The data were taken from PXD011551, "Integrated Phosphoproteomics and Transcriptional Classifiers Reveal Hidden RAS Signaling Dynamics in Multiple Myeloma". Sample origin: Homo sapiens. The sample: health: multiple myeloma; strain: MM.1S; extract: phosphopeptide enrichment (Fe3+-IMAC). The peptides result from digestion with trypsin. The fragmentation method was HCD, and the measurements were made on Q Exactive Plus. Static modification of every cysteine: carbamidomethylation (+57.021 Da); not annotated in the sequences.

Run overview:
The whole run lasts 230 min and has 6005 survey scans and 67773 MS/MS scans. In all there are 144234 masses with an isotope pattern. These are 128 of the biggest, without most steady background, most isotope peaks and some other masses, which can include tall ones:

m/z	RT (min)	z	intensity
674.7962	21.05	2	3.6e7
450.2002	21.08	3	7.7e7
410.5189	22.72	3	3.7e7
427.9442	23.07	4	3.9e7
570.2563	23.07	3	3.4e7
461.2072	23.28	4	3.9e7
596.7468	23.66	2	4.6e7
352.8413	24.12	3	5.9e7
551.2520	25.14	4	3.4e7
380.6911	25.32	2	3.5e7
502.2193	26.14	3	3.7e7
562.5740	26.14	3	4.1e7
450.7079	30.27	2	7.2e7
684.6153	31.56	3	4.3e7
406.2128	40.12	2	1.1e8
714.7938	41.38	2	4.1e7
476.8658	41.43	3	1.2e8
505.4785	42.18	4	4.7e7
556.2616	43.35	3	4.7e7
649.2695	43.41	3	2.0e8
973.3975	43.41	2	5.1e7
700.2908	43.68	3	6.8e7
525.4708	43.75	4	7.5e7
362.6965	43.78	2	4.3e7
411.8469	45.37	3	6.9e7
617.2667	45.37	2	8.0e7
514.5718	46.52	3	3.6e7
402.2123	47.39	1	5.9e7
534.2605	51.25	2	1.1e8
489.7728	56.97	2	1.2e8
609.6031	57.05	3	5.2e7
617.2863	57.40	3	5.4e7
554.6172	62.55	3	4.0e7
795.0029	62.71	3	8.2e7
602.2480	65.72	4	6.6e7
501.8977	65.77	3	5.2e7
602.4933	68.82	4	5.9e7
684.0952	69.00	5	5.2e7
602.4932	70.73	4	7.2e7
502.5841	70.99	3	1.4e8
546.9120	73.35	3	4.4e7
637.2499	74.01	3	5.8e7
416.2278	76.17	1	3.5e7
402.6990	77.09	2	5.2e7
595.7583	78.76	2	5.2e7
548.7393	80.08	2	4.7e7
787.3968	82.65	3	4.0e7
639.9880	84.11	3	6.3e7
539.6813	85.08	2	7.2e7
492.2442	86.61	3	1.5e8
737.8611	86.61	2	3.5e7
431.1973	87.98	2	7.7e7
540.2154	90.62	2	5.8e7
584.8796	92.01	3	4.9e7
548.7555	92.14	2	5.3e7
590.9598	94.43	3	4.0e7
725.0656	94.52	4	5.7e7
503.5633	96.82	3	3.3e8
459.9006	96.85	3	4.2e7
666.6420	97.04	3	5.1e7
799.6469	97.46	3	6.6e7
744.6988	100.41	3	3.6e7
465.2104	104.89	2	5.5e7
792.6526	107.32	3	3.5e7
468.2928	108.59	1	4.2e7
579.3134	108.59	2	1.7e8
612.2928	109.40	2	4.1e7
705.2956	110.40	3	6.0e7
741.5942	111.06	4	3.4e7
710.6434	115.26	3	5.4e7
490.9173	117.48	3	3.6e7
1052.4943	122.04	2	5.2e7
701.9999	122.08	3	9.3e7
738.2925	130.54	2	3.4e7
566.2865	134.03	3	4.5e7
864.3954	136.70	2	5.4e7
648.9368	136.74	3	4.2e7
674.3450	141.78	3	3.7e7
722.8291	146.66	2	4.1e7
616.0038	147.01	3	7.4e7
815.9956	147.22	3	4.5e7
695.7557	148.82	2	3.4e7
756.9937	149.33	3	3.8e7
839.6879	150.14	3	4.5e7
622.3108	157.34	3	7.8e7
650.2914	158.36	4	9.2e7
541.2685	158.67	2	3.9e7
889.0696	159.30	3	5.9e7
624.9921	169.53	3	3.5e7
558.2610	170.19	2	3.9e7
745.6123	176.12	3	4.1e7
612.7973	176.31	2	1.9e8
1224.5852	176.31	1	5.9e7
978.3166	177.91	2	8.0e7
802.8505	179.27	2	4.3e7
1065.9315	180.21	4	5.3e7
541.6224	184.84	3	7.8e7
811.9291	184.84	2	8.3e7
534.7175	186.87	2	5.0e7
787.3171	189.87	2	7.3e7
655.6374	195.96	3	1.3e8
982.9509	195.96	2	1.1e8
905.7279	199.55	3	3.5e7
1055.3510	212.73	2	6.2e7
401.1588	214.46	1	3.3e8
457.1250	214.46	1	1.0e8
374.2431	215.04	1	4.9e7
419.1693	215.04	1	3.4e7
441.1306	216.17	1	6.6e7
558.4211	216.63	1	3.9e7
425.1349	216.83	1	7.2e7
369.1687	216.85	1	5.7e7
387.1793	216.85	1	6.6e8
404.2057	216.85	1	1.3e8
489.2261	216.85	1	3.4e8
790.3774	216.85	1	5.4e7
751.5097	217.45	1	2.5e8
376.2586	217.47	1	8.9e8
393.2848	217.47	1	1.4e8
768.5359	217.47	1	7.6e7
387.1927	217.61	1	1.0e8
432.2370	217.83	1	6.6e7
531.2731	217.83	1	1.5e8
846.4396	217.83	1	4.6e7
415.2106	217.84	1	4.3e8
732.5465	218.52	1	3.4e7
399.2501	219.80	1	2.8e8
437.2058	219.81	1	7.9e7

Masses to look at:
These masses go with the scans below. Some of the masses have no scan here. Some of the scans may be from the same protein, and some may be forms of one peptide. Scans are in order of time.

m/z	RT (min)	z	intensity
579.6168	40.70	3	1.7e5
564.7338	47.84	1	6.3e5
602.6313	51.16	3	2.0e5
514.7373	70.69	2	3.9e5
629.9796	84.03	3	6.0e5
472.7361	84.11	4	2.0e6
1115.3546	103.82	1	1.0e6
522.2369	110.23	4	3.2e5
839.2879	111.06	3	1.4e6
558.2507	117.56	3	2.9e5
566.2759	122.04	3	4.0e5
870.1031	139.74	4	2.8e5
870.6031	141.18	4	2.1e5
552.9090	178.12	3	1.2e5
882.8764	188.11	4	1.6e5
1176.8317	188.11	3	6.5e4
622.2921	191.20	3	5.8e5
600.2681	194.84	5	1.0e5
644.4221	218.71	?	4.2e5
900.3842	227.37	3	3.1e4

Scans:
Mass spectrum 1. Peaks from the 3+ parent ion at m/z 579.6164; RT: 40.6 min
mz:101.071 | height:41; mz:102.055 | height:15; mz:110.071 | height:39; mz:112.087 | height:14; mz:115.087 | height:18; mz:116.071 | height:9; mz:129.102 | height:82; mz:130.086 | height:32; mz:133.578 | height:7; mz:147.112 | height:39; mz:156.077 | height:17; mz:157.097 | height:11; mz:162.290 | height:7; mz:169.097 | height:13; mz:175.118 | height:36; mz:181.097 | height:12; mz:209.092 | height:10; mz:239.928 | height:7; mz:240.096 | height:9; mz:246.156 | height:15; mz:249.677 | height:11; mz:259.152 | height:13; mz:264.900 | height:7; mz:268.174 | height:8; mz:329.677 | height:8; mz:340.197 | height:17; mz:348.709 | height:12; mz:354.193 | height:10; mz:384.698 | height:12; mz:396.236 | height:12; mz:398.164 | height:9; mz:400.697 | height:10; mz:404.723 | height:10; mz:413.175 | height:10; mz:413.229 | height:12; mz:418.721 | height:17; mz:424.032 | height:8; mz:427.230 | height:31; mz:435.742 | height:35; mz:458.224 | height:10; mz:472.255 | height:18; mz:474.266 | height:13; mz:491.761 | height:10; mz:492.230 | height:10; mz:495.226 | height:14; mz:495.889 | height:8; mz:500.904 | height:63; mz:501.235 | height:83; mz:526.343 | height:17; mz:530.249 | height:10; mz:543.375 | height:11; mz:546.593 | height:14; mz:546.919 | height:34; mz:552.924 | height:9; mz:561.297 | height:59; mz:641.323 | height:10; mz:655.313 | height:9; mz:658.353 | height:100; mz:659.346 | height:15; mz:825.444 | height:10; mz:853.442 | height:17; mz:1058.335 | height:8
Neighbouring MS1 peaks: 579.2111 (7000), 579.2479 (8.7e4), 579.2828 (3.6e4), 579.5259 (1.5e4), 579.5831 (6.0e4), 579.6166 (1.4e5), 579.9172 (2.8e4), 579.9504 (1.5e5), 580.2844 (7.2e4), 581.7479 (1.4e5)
Peak labels:
| m/z | ion |
|---|---|
| 658.353 | y7 |
| 129.102 | y1-H2O |
| 561.297 | y6 |
| 101.071 | immonium Q |
| 147.112 | y1 |
| 130.086 | y1-NH3 |
| 427.230 | b7-H3PO4++ |
| 526.343 | b4 |
| 853.442 | b7-H3PO4 |
| 102.055 | immonium E |
| 112.087 | immonium R-NH3 |
| 474.266 | y5 |
| 396.236 | b3-NH3 |
| 384.698 | y8-H2O++ |
| 641.323 | y7-NH3 |
| 413.175 | int PSGNG |
| 458.224 | y9++ |
| 268.174 | b2-NH3 |
| 329.677 | y7++ |
Top hit: KRQLS[Phospho]EEQPSGNGVK - very high

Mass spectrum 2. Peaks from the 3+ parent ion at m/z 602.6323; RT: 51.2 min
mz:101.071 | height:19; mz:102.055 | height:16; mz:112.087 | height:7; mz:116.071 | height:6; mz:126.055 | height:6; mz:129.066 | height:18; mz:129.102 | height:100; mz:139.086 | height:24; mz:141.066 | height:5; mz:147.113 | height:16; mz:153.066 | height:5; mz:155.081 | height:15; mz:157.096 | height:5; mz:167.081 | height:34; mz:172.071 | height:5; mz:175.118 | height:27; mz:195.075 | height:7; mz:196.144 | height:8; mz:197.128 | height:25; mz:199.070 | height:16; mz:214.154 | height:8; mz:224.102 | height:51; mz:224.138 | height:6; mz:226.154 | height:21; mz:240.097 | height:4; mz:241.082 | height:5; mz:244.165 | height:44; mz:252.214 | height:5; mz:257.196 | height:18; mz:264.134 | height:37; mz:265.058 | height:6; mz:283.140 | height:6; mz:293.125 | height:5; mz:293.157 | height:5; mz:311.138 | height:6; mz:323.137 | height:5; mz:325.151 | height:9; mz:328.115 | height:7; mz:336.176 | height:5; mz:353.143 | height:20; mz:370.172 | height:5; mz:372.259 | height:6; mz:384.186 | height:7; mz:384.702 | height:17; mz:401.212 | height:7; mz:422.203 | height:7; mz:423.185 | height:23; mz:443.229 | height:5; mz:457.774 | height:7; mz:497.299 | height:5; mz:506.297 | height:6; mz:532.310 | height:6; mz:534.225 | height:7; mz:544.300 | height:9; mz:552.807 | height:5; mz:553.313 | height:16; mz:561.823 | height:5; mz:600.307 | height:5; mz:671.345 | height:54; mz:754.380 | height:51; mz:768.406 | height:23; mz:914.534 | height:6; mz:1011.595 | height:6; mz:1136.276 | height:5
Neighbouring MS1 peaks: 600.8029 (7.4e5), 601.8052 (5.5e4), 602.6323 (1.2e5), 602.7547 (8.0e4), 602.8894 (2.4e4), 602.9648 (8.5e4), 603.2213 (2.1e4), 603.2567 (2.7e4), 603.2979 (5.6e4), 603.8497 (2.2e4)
Peak labels:
| m/z | ion |
|---|---|
| 129.102 | y1-H2O |
| 244.165 | y2 |
| 226.154 | y2-H2O |
| 101.071 | a1 |
| 147.113 | y1 |
| 102.055 | immonium E |
| 214.154 | a2 |
| 457.774 | y9++ |
| 224.138 | b2-H2O |
| 506.297 | y10++ |
| 914.534 | y9 |
| 1011.595 | y10 |
| 372.259 | y3 |
| 497.299 | y10-H2O++ |
| 561.823 | y11-NH3++ |
Top hit: QLS[Phospho]EEQPSGNGVKKPK - high

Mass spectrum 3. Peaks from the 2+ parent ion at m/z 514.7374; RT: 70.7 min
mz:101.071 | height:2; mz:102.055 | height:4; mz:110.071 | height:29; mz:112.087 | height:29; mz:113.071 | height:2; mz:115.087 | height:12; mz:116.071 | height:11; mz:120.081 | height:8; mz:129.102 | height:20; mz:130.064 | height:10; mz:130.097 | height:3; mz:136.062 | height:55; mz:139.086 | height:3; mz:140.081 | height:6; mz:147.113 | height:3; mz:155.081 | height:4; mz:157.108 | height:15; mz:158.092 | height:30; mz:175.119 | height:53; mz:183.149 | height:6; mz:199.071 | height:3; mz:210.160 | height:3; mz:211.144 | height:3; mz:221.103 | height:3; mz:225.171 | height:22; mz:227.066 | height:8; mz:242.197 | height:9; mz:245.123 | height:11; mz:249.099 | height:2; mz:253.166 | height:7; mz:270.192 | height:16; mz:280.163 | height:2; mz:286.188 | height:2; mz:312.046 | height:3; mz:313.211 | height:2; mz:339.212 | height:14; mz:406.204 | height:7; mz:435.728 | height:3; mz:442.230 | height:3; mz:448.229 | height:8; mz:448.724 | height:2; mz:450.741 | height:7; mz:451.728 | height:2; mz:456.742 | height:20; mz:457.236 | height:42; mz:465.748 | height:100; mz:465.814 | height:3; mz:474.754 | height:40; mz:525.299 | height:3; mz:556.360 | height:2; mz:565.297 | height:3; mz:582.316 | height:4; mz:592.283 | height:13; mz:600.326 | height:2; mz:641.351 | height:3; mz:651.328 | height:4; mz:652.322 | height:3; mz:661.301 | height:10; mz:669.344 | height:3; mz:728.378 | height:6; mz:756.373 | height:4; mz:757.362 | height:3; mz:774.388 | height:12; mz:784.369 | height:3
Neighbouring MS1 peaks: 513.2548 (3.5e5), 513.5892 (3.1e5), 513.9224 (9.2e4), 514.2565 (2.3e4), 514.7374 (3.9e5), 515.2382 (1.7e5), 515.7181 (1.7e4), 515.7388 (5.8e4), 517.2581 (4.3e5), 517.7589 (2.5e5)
Peak labels:
| m/z | ion |
|---|---|
| 465.748 | parent-H3PO4++ |
| 175.119 | y1 |
| 158.092 | y1-NH3 |
| 112.087 | immonium R-NH3 |
| 270.192 | b2 |
| 157.108 | y1-H2O |
| 339.212 | b3-H3PO4 |
| 592.283 | y5 |
| 774.388 | y7-H3PO4 |
| 245.123 | y2-NH3 |
| 661.301 | y6-H3PO4 |
| 242.197 | a2 |
| 253.166 | b2-NH3 |
| 406.204 | y4 |
| 756.373 | b7-H3PO4 |
| 582.316 | b5-H3PO4 |
| 669.344 | b6-H3PO4 |
| 525.299 | b4-H3PO4 |
Top hit: RLS[Phospho]WGSSR - very high

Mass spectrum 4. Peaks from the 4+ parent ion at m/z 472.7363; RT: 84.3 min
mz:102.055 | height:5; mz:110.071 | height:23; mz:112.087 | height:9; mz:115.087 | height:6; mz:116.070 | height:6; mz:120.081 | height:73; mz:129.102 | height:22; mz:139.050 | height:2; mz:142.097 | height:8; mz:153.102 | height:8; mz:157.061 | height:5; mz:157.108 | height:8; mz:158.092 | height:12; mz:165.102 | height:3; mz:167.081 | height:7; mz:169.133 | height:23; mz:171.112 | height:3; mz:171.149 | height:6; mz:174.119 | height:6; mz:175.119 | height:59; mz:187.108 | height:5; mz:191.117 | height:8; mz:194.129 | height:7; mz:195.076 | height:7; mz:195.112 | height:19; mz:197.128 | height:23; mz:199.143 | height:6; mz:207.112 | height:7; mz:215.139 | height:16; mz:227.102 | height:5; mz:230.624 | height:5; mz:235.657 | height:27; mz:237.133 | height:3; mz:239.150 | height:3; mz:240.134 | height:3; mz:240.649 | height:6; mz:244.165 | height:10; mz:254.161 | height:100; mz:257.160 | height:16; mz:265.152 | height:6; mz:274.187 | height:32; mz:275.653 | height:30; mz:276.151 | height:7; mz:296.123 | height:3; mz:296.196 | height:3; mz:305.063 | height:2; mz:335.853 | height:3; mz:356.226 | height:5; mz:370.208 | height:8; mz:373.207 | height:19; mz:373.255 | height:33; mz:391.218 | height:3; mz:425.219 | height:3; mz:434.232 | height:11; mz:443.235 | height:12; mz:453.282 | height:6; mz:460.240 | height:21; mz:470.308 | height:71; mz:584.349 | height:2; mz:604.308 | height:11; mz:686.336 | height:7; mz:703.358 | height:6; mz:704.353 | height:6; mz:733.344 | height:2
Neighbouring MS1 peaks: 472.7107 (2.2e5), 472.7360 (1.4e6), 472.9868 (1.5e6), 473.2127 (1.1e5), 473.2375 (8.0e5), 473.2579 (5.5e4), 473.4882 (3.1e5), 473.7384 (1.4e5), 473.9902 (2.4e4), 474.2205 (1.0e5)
Peak labels:
| m/z | ion |
|---|---|
| 254.161 | b2 |
| 120.081 | immonium F |
| 470.308 | y4 |
| 175.119 | y1 |
| 373.255 | y3 |
| 274.187 | y2 |
| 235.657 | y4++ |
| 197.128 | int PV |
| 110.071 | immonium H |
| 169.133 | int PV-CO |
| 460.240 | b4-H3PO4 |
| 373.207 | b3-H2O |
| 257.160 | y2-NH3 |
| 443.235 | b8-H3PO4++ |
| 158.092 | y1-NH3 |
| 112.087 | immonium R-NH3 |
| 157.108 | y1-H2O |
| 686.336 | b6-H3PO4 |
| 171.149 | int VV-CO |
| 199.143 | int VV |
| 453.282 | y4-NH3 |
| 227.102 | int PE |
| 356.226 | y3-NH3 |
| 187.108 | b3-H2O++ |
| 230.624 | b4-H3PO4++ |
| 102.055 | immonium E |
| 391.218 | b3 |
| 237.133 | b2-NH3 |
| 296.196 | int PVV |
| 305.063 | int HS[Phospho] |
| 584.349 | y5 |
Top hit: RPHS[Phospho]PEKAFSSNPVVR - very high

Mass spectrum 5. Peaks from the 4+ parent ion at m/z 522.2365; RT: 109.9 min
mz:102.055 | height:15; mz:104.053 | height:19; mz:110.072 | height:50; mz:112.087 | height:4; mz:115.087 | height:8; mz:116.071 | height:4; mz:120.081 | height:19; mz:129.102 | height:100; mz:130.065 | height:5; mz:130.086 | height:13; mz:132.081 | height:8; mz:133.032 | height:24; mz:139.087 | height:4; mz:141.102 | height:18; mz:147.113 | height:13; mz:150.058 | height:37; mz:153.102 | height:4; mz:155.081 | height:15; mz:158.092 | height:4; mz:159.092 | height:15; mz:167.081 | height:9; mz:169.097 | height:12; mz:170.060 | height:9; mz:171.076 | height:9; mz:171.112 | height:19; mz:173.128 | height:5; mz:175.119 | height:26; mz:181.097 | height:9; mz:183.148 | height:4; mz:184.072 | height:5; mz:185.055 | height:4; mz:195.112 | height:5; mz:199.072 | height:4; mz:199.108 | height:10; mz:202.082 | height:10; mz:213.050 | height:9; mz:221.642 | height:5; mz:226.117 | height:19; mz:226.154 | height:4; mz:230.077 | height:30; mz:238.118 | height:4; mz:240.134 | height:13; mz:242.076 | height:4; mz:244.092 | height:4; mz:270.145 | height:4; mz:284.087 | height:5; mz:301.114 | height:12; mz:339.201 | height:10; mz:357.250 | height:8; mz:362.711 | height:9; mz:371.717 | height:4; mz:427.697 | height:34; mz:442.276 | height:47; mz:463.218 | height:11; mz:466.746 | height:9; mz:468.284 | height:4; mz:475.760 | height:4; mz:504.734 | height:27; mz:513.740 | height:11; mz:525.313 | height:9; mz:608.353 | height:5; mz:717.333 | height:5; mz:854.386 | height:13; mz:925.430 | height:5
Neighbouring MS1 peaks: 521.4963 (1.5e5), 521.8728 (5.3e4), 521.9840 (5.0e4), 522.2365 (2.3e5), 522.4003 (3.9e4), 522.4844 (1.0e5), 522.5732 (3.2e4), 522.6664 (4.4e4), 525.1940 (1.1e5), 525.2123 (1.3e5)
Peak labels:
| m/z | ion |
|---|---|
| 110.072 | immonium H |
| 150.058 | y1 |
| 427.697 | b8++ |
| 504.734 | b10-H2O++ |
| 104.053 | immonium M |
| 226.117 | int GPA |
| 102.055 | immonium E |
| 854.386 | b8 |
| 463.218 | b9++ |
| 513.740 | b10++ |
| 925.430 | b9 |
| 112.087 | immonium R-NH3 |
| 244.092 | int AGD |
Top hit: HYRGPAGDATVAS[Phospho]EKESVM selected as M+1 - very low; else HYRGPAGDATVASEKES[Phospho]VM selected as M+1 - very low; else HYRGPAGDAT[Phospho]VASEKESVM selected as M+1 - very low

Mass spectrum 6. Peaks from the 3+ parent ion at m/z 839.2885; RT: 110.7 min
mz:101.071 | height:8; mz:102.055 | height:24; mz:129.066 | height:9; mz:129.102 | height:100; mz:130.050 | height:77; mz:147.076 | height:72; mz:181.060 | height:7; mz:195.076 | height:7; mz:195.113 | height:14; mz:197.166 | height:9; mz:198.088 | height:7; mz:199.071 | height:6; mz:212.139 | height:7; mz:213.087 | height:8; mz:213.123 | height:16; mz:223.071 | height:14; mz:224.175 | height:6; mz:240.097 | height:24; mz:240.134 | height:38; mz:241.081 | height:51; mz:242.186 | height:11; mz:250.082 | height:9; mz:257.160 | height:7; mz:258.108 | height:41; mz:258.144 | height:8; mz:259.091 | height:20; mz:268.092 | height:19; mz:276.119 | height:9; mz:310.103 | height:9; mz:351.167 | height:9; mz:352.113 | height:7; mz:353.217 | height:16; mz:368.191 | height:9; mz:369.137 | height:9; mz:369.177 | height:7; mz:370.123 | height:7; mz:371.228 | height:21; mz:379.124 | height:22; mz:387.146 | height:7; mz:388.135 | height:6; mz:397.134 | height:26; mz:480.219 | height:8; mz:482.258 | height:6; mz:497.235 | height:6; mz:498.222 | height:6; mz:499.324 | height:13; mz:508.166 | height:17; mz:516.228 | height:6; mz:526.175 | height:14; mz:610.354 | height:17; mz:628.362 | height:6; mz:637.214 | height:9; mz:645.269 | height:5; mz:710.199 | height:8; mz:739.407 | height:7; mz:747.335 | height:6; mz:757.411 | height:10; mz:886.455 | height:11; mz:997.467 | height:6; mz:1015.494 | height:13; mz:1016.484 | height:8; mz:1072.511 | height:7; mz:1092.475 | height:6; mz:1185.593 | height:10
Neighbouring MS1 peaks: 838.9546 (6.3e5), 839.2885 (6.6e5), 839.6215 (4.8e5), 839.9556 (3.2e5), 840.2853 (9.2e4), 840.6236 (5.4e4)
Peak labels: no ion series assigned
Top hit: none found

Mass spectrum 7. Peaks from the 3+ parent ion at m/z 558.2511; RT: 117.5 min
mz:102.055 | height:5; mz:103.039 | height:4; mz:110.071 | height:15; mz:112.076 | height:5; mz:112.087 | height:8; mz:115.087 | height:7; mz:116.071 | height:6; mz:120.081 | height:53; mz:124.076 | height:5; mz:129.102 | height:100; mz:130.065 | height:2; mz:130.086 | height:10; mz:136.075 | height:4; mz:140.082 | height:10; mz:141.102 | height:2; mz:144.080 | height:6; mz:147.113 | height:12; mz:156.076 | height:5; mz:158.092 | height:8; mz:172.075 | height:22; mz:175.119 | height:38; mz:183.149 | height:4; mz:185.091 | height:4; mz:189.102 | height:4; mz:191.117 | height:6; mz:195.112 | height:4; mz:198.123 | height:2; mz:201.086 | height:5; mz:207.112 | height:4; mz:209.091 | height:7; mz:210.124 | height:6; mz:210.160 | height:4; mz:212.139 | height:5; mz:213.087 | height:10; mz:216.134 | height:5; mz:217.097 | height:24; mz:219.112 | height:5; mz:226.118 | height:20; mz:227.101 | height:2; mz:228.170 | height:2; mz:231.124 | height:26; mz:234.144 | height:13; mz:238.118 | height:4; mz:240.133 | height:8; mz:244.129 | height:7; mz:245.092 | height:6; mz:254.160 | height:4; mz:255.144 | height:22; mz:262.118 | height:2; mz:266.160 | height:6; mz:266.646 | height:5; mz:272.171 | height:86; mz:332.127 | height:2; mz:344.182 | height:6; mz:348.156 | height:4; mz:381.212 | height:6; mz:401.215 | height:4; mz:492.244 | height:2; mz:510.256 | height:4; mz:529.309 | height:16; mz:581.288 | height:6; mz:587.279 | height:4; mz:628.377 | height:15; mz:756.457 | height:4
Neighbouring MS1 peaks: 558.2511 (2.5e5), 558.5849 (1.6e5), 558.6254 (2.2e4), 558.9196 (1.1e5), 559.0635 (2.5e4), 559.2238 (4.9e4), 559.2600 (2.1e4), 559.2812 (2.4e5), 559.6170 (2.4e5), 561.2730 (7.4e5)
Peak labels:
| m/z | ion |
|---|---|
| 129.102 | y1-H2O |
| 120.081 | immonium F |
| 110.071 | immonium H |
| 234.144 | y2 |
| 147.113 | y1 |
| 130.086 | y1-NH3 |
| 381.212 | y3 |
| 266.160 | b2 |
| 581.288 | y5 |
| 102.055 | immonium E |
| 216.134 | y2-H2O |
| 510.256 | y4 |
| 492.244 | y4-H2O |
Top hit: KHPDSS[Phospho]VNFAEFSK - low; else KHPDS[Phospho]SVNFAEFSK - very low

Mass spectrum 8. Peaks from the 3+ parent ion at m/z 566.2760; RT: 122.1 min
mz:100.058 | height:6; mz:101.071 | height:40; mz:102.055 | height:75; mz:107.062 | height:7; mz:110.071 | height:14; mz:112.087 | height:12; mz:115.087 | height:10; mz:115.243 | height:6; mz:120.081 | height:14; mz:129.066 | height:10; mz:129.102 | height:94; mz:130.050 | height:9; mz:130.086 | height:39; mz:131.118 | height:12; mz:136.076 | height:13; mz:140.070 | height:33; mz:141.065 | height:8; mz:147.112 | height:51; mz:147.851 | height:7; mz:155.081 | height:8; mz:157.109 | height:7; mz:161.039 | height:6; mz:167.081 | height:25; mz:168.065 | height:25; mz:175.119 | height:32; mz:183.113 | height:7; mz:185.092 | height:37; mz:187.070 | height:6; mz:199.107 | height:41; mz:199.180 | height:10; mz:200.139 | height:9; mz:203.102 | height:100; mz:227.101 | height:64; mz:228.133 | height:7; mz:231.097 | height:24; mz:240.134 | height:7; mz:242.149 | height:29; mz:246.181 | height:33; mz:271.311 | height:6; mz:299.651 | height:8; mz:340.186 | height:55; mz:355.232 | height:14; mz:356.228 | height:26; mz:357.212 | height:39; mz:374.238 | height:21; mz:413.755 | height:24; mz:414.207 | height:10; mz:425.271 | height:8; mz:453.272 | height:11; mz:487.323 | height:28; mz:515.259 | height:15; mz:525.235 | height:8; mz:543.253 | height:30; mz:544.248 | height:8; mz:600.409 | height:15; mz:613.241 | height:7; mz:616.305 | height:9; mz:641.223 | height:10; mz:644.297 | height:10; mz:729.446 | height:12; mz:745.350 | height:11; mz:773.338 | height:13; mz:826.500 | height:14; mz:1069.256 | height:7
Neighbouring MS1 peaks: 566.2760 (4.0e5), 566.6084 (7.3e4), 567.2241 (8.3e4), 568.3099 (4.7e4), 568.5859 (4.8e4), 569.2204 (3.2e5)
Peak labels:
| m/z | ion |
|---|---|
| 203.102 | a2 |
| 129.102 | y1-H2O |
| 102.055 | immonium E |
| 340.186 | int PEL |
| 147.112 | y1 |
| 101.071 | immonium Q |
| 130.086 | y1-NH3 |
| 357.212 | y3-NH3 |
| 246.181 | y2 |
| 543.253 | b5-H3PO4 |
| 487.323 | y4 |
| 356.228 | y3-H2O |
| 231.097 | b2 |
| 413.755 | y7++ |
| 374.238 | y3 |
| 600.409 | y5 |
| 355.232 | int LIQ |
| 826.500 | y7 |
| 773.338 | b7-H3PO4 |
| 112.087 | immonium R-NH3 |
| 729.446 | y6 |
| 453.272 | int PELI |
| 641.223 | b5 |
| 644.297 | b6-H3PO4 |
Top hit: TES[Phospho]RSTEPELIQVK - low; else TESRS[Phospho]TEPELIQVK - low; else TESRST[Phospho]EPELIQVK - very low

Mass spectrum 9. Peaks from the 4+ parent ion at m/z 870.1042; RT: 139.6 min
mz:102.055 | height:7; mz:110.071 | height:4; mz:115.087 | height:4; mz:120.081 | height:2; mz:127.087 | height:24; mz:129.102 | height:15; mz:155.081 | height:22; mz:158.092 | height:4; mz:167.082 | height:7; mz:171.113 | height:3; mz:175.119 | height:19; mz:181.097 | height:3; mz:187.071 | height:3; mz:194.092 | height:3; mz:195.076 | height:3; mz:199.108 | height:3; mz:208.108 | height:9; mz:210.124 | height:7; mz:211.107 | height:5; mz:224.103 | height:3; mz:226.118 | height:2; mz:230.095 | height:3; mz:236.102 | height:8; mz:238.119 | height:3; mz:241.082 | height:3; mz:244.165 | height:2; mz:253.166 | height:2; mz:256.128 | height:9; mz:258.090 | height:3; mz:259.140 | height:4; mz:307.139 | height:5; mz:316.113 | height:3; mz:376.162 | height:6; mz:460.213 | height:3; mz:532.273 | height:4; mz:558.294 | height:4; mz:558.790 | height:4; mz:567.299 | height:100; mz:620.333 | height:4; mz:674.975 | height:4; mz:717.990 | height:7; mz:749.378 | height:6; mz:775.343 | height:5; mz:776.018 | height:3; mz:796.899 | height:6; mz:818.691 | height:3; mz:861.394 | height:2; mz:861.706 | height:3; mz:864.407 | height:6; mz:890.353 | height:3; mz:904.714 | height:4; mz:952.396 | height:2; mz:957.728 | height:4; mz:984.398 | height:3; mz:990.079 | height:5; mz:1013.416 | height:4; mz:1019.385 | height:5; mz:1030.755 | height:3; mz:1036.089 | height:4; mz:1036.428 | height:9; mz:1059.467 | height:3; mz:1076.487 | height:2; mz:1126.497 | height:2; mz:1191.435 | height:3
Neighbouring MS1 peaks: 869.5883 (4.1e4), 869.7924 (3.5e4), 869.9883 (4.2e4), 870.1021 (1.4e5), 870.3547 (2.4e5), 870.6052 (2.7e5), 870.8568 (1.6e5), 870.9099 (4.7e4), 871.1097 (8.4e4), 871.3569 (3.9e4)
Peak labels:
| m/z | ion |
|---|---|
| 567.299 | y10++ |
| 127.087 | a2 |
| 155.081 | b2 |
| 175.119 | y1 |
| 256.128 | b3 |
| 717.990 | y19+++ |
| 102.055 | immonium E |
| 864.407 | y8 |
| 749.378 | y7 |
| 796.899 | y14++ |
| 775.343 | y21+++ |
| 990.079 | y26+++ |
| 620.333 | y6 |
| 558.790 | y10-NH3++ |
| 674.975 | y18+++ |
| 957.728 | y25+++ |
| 532.273 | y5-NH3 |
| 158.092 | y1-NH3 |
| 259.140 | y2-NH3 |
| 558.294 | y10-H2O++ |
| 230.095 | int PC-CO |
| 238.119 | b3-H2O |
| 316.113 | int EEG |
| 187.071 | int EG |
| 460.213 | int DRTS |
| 181.097 | int PT-H2O |
| 258.090 | int PC |
| 199.108 | int PT |
| 171.113 | int PT-CO |
| 1076.487 | y19++ |
Top hit: GPTSS[Phospho]PCEEEGDEGEEDRTSDLRDEASSVTR - moderate; else GPTS[Phospho]SPCEEEGDEGEEDRTSDLRDEASSVTR - very low

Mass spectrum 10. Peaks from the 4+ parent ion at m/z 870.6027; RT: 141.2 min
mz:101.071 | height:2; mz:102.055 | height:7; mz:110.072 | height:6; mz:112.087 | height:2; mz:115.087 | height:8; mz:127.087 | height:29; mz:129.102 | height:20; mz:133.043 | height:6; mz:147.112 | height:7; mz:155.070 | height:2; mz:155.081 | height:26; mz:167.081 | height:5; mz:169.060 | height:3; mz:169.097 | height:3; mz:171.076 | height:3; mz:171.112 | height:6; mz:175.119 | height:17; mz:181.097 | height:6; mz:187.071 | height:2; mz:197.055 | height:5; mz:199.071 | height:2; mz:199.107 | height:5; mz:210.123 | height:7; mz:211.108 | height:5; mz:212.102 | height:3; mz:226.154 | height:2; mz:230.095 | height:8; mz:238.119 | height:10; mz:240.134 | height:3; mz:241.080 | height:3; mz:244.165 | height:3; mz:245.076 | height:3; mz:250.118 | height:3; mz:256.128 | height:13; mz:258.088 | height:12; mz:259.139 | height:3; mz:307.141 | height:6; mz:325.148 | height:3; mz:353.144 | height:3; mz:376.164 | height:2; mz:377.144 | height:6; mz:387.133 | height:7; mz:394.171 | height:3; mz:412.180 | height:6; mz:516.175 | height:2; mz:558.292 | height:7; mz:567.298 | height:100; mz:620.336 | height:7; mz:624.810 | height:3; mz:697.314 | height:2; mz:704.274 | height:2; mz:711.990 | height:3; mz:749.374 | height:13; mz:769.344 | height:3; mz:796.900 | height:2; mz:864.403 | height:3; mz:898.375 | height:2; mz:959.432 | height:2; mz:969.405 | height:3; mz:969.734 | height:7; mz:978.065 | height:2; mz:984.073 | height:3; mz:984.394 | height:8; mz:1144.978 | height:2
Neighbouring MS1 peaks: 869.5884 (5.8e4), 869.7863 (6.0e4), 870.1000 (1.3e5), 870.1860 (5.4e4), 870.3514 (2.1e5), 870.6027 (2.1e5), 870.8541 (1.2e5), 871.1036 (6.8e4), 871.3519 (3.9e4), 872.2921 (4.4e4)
Peak labels:
| m/z | ion |
|---|---|
| 567.298 | y10++ |
| 127.087 | a2 |
| 155.081 | b2 |
| 175.119 | y1 |
| 256.128 | b3 |
| 749.374 | y7 |
| 258.088 | int PC |
| 238.119 | b3-H2O |
| 230.095 | int PC-CO |
| 102.055 | immonium E |
| 387.133 | int PCE |
| 558.292 | y10-H2O++ |
| 620.336 | y6 |
| 181.097 | int PT-H2O |
| 171.112 | int PT-CO |
| 412.180 | b5-H3PO4 |
| 133.043 | immonium C(cam) |
| 199.107 | int PT |
| 245.076 | int DE |
| 624.810 | y11++ |
| 864.403 | y8 |
| 325.148 | b4-H2O |
| 169.060 | int EG-H2O |
| 259.139 | y2-NH3 |
| 796.900 | y14++ |
| 187.071 | int EG |
| 516.175 | int PCEE |
| 112.087 | immonium R-NH3 |
Top hit: GPTSS[Phospho]PCEEEGDEGEEDRTSDLRDEASSVTR selected as M+2 - moderate; else GPTS[Phospho]SPCEEEGDEGEEDRTSDLRDEASSVTR selected as M+2 - very low

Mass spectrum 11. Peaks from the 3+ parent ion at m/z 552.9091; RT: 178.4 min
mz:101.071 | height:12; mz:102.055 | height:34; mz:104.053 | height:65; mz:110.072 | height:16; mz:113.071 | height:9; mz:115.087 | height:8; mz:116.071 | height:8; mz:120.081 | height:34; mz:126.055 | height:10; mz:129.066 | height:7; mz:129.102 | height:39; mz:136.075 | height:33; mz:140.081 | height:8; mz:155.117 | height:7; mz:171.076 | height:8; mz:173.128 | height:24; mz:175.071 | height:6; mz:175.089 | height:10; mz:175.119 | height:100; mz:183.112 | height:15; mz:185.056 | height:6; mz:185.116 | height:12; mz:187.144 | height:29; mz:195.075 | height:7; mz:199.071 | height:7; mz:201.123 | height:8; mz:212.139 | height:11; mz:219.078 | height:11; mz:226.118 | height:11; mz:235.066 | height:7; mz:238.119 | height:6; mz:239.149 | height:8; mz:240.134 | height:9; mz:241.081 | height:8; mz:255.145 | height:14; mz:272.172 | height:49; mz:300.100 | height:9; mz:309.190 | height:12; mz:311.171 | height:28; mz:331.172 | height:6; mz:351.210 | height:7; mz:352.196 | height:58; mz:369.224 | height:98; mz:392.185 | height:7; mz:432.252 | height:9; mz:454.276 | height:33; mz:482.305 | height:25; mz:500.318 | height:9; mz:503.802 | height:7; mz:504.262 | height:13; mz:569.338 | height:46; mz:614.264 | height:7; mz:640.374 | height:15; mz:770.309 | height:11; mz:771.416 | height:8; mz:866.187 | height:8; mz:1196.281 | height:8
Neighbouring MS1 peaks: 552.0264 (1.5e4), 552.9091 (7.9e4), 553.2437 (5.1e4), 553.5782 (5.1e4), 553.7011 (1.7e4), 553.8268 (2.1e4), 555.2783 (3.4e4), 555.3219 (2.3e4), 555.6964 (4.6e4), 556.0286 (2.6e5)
Peak labels:
| m/z | ion |
|---|---|
| 175.119 | y1 |
| 369.224 | y3 |
| 104.053 | immonium M |
| 352.196 | y3-NH3 |
| 272.172 | y2 |
| 569.338 | y5 |
| 482.305 | y4 |
| 173.128 | int SL-CO |
| 183.112 | int SL-H2O |
| 640.374 | y6 |
| 255.145 | y2-NH3 |
| 185.116 | y3++ |
| 101.071 | immonium Q |
| 201.123 | int SL |
| 771.416 | y7 |
| 175.071 | b2 |
Top hit: SSS[Phospho]LQGMDMASLPPR - high; else S[Phospho]SSLQGMDMASLPPR - very low; else SS[Phospho]SLQGMDMASLPPR - very low

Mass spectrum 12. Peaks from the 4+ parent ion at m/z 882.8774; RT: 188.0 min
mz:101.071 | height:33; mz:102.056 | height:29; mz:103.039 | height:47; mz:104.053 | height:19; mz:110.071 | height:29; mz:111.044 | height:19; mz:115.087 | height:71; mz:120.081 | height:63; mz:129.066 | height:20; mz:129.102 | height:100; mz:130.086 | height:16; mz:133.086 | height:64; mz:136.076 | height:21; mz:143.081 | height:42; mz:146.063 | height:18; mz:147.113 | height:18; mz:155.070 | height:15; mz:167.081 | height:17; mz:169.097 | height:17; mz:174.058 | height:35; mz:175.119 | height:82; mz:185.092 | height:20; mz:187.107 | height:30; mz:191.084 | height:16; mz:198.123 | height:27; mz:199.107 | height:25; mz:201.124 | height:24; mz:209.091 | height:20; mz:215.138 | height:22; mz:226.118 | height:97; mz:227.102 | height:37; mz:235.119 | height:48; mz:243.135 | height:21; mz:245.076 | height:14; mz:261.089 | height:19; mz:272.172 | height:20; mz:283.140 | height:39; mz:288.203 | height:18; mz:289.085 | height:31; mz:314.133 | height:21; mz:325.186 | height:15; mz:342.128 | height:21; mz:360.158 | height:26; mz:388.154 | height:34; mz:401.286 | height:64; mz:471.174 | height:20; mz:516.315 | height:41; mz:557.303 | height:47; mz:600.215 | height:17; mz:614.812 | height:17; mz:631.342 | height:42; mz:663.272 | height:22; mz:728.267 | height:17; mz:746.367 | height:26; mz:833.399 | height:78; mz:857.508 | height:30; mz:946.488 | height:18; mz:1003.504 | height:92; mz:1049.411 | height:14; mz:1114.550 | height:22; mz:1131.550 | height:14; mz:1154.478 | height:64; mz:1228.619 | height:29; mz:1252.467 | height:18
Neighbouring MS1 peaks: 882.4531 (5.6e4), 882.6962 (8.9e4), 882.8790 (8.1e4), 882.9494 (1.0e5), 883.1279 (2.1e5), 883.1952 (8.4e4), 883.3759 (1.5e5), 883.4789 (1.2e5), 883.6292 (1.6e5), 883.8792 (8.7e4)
Peak labels:
| m/z | ion |
|---|---|
| 1003.504 | y9 |
| 175.119 | y1 |
| 833.399 | y7 |
| 1154.478 | b10-H3PO4 |
| 401.286 | y3 |
| 631.342 | y5 |
| 516.315 | y4 |
| 283.140 | int PQG |
| 174.058 | b1 |
| 388.154 | b3 |
| 101.071 | immonium Q |
| 289.085 | b2 |
| 110.071 | immonium H |
| 102.056 | immonium E |
| 1228.619 | y11 |
| 746.367 | y6 |
| 360.158 | a3 |
| 663.272 | int PHSPED |
| 342.128 | int PED |
| 314.133 | int SPE |
| 471.174 | int PEDE |
| 104.053 | immonium M |
| 261.089 | a2 |
| 288.203 | y2 |
| 146.063 | a1 |
| 946.488 | y8 |
| 600.215 | int PEDEE |
| 614.812 | y11++ |
Top hit: [Acetyl]-MDVAES[Phospho]PERDPHSPEDEEQPQGLSDDDILR - high; else [Acetyl]-MDVAESPERDPHS[Phospho]PEDEEQPQGLSDDDILR - very low

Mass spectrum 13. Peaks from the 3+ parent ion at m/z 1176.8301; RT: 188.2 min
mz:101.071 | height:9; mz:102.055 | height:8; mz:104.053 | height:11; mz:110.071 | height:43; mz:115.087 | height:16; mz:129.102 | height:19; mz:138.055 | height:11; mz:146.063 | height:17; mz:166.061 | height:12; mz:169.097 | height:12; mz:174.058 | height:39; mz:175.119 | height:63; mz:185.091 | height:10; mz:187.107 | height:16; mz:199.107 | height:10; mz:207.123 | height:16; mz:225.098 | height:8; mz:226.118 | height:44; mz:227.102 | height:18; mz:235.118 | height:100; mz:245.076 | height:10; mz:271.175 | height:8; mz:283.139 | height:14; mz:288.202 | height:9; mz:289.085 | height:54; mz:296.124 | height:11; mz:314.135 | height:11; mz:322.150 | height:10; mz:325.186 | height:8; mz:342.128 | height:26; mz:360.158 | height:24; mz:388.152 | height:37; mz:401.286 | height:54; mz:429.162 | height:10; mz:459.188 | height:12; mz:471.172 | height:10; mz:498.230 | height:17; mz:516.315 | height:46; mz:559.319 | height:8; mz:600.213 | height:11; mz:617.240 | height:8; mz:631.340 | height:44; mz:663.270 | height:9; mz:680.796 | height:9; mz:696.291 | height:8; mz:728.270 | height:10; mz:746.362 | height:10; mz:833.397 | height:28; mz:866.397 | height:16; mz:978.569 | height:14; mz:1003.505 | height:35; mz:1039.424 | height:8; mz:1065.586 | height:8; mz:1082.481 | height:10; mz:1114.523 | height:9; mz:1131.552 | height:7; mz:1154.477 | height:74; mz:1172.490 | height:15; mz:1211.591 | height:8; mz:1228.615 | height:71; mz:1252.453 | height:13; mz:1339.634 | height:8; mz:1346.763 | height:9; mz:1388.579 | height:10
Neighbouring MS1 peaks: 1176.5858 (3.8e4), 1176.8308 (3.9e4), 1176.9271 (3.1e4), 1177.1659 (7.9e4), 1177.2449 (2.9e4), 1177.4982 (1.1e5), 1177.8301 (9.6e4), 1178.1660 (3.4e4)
The same neutral mass as scan 12, in a different charge state and at about the same time. Shared peaks include that scan's y2, y3, y4, y5, y6, y7, y9 and y11.
Peak labels:
| m/z | ion |
|---|---|
| 235.118 | int PH |
| 1154.477 | b10-H3PO4 |
| 1228.615 | y11 |
| 175.119 | y1 |
| 289.085 | b2 |
| 401.286 | y3 |
| 516.315 | y4 |
| 226.118 | int QP |
| 631.340 | y5 |
| 110.071 | immonium H |
| 174.058 | b1 |
| 388.152 | b3 |
| 1003.505 | y9 |
| 833.397 | y7 |
| 342.128 | int PED |
| 360.158 | a3 |
| 227.102 | int PE |
| 498.230 | int PERD |
| 146.063 | a1 |
| 207.123 | int PH-CO |
| 283.139 | int PQG |
| 1252.453 | b10 |
| 459.188 | b4 |
| 600.213 | int PEDEE |
| 296.124 | int SPE-H2O |
| 104.053 | immonium M |
| 314.135 | int SPE |
| 746.362 | y6 |
| 728.270 | int PEDEEQ |
| 471.172 | int PEDE |
| 245.076 | int ED |
| 429.162 | int SPED |
| 185.091 | int SP |
| 199.107 | int PE-CO |
| 322.150 | int PHS |
| 1388.579 | b12-H3PO4 |
| 288.202 | y2 |
| 663.270 | int PHSPED |
| 101.071 | immonium Q |
| 102.055 | immonium E |
| 1211.591 | y11-NH3 |
| 225.098 | int HS |
| 271.175 | y2-NH3 |
| 1131.552 | y10 |
Top hit: [Acetyl]-MDVAES[Phospho]PERDPHSPEDEEQPQGLSDDDILR - moderate; else [Acetyl]-MDVAESPERDPHS[Phospho]PEDEEQPQGLSDDDILR - very low

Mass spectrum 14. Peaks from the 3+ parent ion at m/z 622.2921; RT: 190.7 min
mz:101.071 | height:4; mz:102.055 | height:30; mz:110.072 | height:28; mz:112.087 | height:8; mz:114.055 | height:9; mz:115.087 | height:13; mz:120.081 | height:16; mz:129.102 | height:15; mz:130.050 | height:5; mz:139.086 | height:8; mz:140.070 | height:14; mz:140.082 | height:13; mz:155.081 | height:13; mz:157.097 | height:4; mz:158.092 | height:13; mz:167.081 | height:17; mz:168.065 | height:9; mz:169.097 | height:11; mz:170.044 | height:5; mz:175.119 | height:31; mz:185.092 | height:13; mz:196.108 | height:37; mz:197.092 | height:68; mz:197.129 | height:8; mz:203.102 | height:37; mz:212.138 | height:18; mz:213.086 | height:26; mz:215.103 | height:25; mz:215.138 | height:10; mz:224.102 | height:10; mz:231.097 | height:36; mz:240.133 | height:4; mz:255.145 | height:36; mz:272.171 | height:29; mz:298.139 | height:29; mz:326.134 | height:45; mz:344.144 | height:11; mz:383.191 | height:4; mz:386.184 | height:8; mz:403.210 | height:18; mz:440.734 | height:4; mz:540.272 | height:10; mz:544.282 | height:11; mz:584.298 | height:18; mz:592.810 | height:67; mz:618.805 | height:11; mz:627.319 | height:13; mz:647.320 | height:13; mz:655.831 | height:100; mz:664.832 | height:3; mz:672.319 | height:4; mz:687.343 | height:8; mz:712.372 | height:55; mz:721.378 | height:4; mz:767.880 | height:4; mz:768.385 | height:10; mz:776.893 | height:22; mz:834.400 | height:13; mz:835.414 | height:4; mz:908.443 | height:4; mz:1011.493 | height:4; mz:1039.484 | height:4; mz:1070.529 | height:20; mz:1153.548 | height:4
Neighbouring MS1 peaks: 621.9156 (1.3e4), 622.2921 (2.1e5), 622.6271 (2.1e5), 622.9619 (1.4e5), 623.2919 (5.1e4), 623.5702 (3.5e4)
Peak labels:
| m/z | ion |
|---|---|
| 655.831 | y11-H3PO4++ |
| 197.092 | b2-H2O |
| 592.810 | y9++ |
| 712.372 | y12-H3PO4++ |
| 326.134 | b3-H2O |
| 203.102 | int TE-CO |
| 231.097 | int TE |
| 255.145 | y2-NH3 |
| 175.119 | y1 |
| 102.055 | immonium E |
| 272.171 | y2 |
| 110.072 | immonium H |
| 213.086 | int TE-H2O |
| 215.103 | b2 |
| 776.893 | y13-H3PO4++ |
| 1070.529 | y8-NH3 |
| 584.298 | y9-NH3++ |
| 403.210 | y3 |
| 120.081 | immonium F |
| 627.319 | y10-H3PO4++ |
| 834.400 | y6 |
| 158.092 | y1-NH3 |
| 544.282 | y8++ |
| 344.144 | b3 |
| 540.272 | y4 |
| 114.055 | b1 |
| 687.343 | y5 |
| 112.087 | immonium R-NH3 |
| 386.184 | y3-NH3 |
Top hit: [Acetyl]-ATEIGS[Phospho]PPRFFHMPR - very high

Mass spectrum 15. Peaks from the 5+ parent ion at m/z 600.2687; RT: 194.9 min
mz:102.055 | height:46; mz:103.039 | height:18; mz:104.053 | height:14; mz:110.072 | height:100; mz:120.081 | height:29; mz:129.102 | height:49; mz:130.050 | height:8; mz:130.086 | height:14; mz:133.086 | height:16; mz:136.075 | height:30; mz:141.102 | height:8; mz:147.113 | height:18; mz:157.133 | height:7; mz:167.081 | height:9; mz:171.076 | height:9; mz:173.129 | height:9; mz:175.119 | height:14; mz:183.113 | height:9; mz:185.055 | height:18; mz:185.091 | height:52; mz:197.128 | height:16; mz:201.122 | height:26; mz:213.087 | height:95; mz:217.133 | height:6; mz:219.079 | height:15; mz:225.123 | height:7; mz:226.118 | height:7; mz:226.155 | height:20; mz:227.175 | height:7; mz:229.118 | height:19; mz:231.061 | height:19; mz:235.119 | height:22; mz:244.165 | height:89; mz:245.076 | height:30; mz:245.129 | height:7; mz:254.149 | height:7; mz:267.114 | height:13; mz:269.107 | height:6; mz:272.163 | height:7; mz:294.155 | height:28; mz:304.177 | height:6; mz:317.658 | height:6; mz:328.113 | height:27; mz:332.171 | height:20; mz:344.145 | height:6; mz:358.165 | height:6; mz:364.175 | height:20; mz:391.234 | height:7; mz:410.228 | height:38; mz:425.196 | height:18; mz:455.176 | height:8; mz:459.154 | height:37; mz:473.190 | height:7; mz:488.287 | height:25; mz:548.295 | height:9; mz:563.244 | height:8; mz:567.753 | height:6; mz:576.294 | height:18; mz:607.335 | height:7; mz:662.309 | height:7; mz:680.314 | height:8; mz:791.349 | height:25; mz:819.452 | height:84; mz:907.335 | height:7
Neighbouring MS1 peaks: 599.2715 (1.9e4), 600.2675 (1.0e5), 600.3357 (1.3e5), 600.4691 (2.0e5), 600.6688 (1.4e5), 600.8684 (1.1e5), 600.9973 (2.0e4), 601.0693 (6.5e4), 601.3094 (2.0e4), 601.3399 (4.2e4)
Peak labels:
| m/z | ion |
|---|---|
| 110.072 | immonium H |
| 244.165 | y2 |
| 819.452 | y7 |
| 129.102 | a2 |
| 102.055 | immonium E |
| 410.228 | y7++ |
| 459.154 | int DPDM |
| 120.081 | immonium F |
| 294.155 | b3 |
| 328.113 | int DPD |
| 488.287 | y4 |
| 226.155 | y2-H2O |
| 332.171 | int PPH |
| 425.196 | b4 |
| 576.294 | int PPHPF |
| 147.113 | y1 |
| 104.053 | immonium M |
| 130.086 | y1-NH3 |
| 680.314 | b7-H3PO4 |
| 391.234 | y3 |
| 907.335 | b8 |
| 473.190 | int ELDD |
| 344.145 | int LDD |
Top hit: VGHMSS[Phospho]VELDDELLDPDMDPPHPFPK - low; else VGHMS[Phospho]SVELDDELLDPDMDPPHPFPK - low

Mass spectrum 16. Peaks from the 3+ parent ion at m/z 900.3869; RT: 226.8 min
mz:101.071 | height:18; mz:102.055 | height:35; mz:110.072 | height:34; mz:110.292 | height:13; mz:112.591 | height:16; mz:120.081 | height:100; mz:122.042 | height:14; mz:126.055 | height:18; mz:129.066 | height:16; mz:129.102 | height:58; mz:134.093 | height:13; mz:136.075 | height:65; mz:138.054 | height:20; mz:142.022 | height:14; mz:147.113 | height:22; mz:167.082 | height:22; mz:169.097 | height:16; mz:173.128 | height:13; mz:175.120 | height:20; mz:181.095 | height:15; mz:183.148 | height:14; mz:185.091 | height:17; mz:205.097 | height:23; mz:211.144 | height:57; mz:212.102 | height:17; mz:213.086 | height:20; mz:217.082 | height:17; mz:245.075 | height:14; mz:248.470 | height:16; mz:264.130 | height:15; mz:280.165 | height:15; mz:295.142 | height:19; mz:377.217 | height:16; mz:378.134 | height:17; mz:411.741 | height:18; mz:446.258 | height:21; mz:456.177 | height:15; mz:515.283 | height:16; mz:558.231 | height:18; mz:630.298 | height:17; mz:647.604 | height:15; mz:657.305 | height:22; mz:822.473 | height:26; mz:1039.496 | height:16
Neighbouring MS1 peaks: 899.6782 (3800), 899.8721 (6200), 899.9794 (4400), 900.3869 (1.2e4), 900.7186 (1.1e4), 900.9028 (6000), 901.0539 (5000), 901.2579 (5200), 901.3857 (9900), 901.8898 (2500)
Peak labels: no ion series assigned
Top hit: not identified

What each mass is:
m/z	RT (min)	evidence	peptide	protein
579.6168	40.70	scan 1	KRQLS[Phospho]EEQPSGNGVK	PCIF1
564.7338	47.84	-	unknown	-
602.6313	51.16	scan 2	QLS[Phospho]EEQPSGNGVKKPK	PCIF1
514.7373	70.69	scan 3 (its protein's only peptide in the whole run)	RLS[Phospho]WGSSR	TATDN2 (rests on one peptide)
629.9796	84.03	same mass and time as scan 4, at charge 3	RPHS[Phospho]PEKAFSSNPVVR	NCBP3
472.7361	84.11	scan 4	RPHS[Phospho]PEKAFSSNPVVR	NCBP3
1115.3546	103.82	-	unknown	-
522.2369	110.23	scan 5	HYRGPAGDATVAS[Phospho]EKESVM selected as M+1 (only a guess)	SLC1A5, if the peptide is right
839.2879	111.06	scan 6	unknown	-
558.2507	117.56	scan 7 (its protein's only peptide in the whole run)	KHPDSS[Phospho]VNFAEFSK (site uncertain)	HMGB2 (rests on one peptide)
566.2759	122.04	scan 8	TES[Phospho]RSTEPELIQVK (site uncertain)	SLC1A5
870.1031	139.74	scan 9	GPTSS[Phospho]PCEEEGDEGEEDRTSDLRDEASSVTR (site uncertain)	ZC3H18
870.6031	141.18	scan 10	GPTSS[Phospho]PCEEEGDEGEEDRTSDLRDEASSVTR selected as M+2 (site uncertain)	ZC3H18
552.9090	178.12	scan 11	SSS[Phospho]LQGMDMASLPPR (site uncertain)	WDR33
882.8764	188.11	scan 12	[Acetyl]-MDVAES[Phospho]PERDPHSPEDEEQPQGLSDDDILR (site uncertain)	ZC3H18
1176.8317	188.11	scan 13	[Acetyl]-MDVAES[Phospho]PERDPHSPEDEEQPQGLSDDDILR (site uncertain)	ZC3H18
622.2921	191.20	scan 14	[Acetyl]-ATEIGS[Phospho]PPRFFHMPR	WDR33
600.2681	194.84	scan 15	VGHMSS[Phospho]VELDDELLDPDMDPPHPFPK (site uncertain)	CLCN7
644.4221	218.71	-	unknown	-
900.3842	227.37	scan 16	unknown	-

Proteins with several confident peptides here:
- Scans 1 and 2: 2 peptides of mRNA (2'-O-methyladenosine-N(6)-)-methyltransferase (PCIF1, Q9H4Z3). These scans cover residues 112-129 of its 704 residues.
- Scans 9, 10, 12 and 13: 2 peptides of Zinc finger CCCH domain-containing protein 18 (ZC3H18, Q86VM9). These scans cover residues 1-30 and 91-121 of its 953 residues.
- Scans 11 and 14: 2 peptides of pre-mRNA 3' end processing protein WDR33 (WDR33, Q9C0J8). These scans cover residues 2-16 and 1217-1231 of its 1336 residues.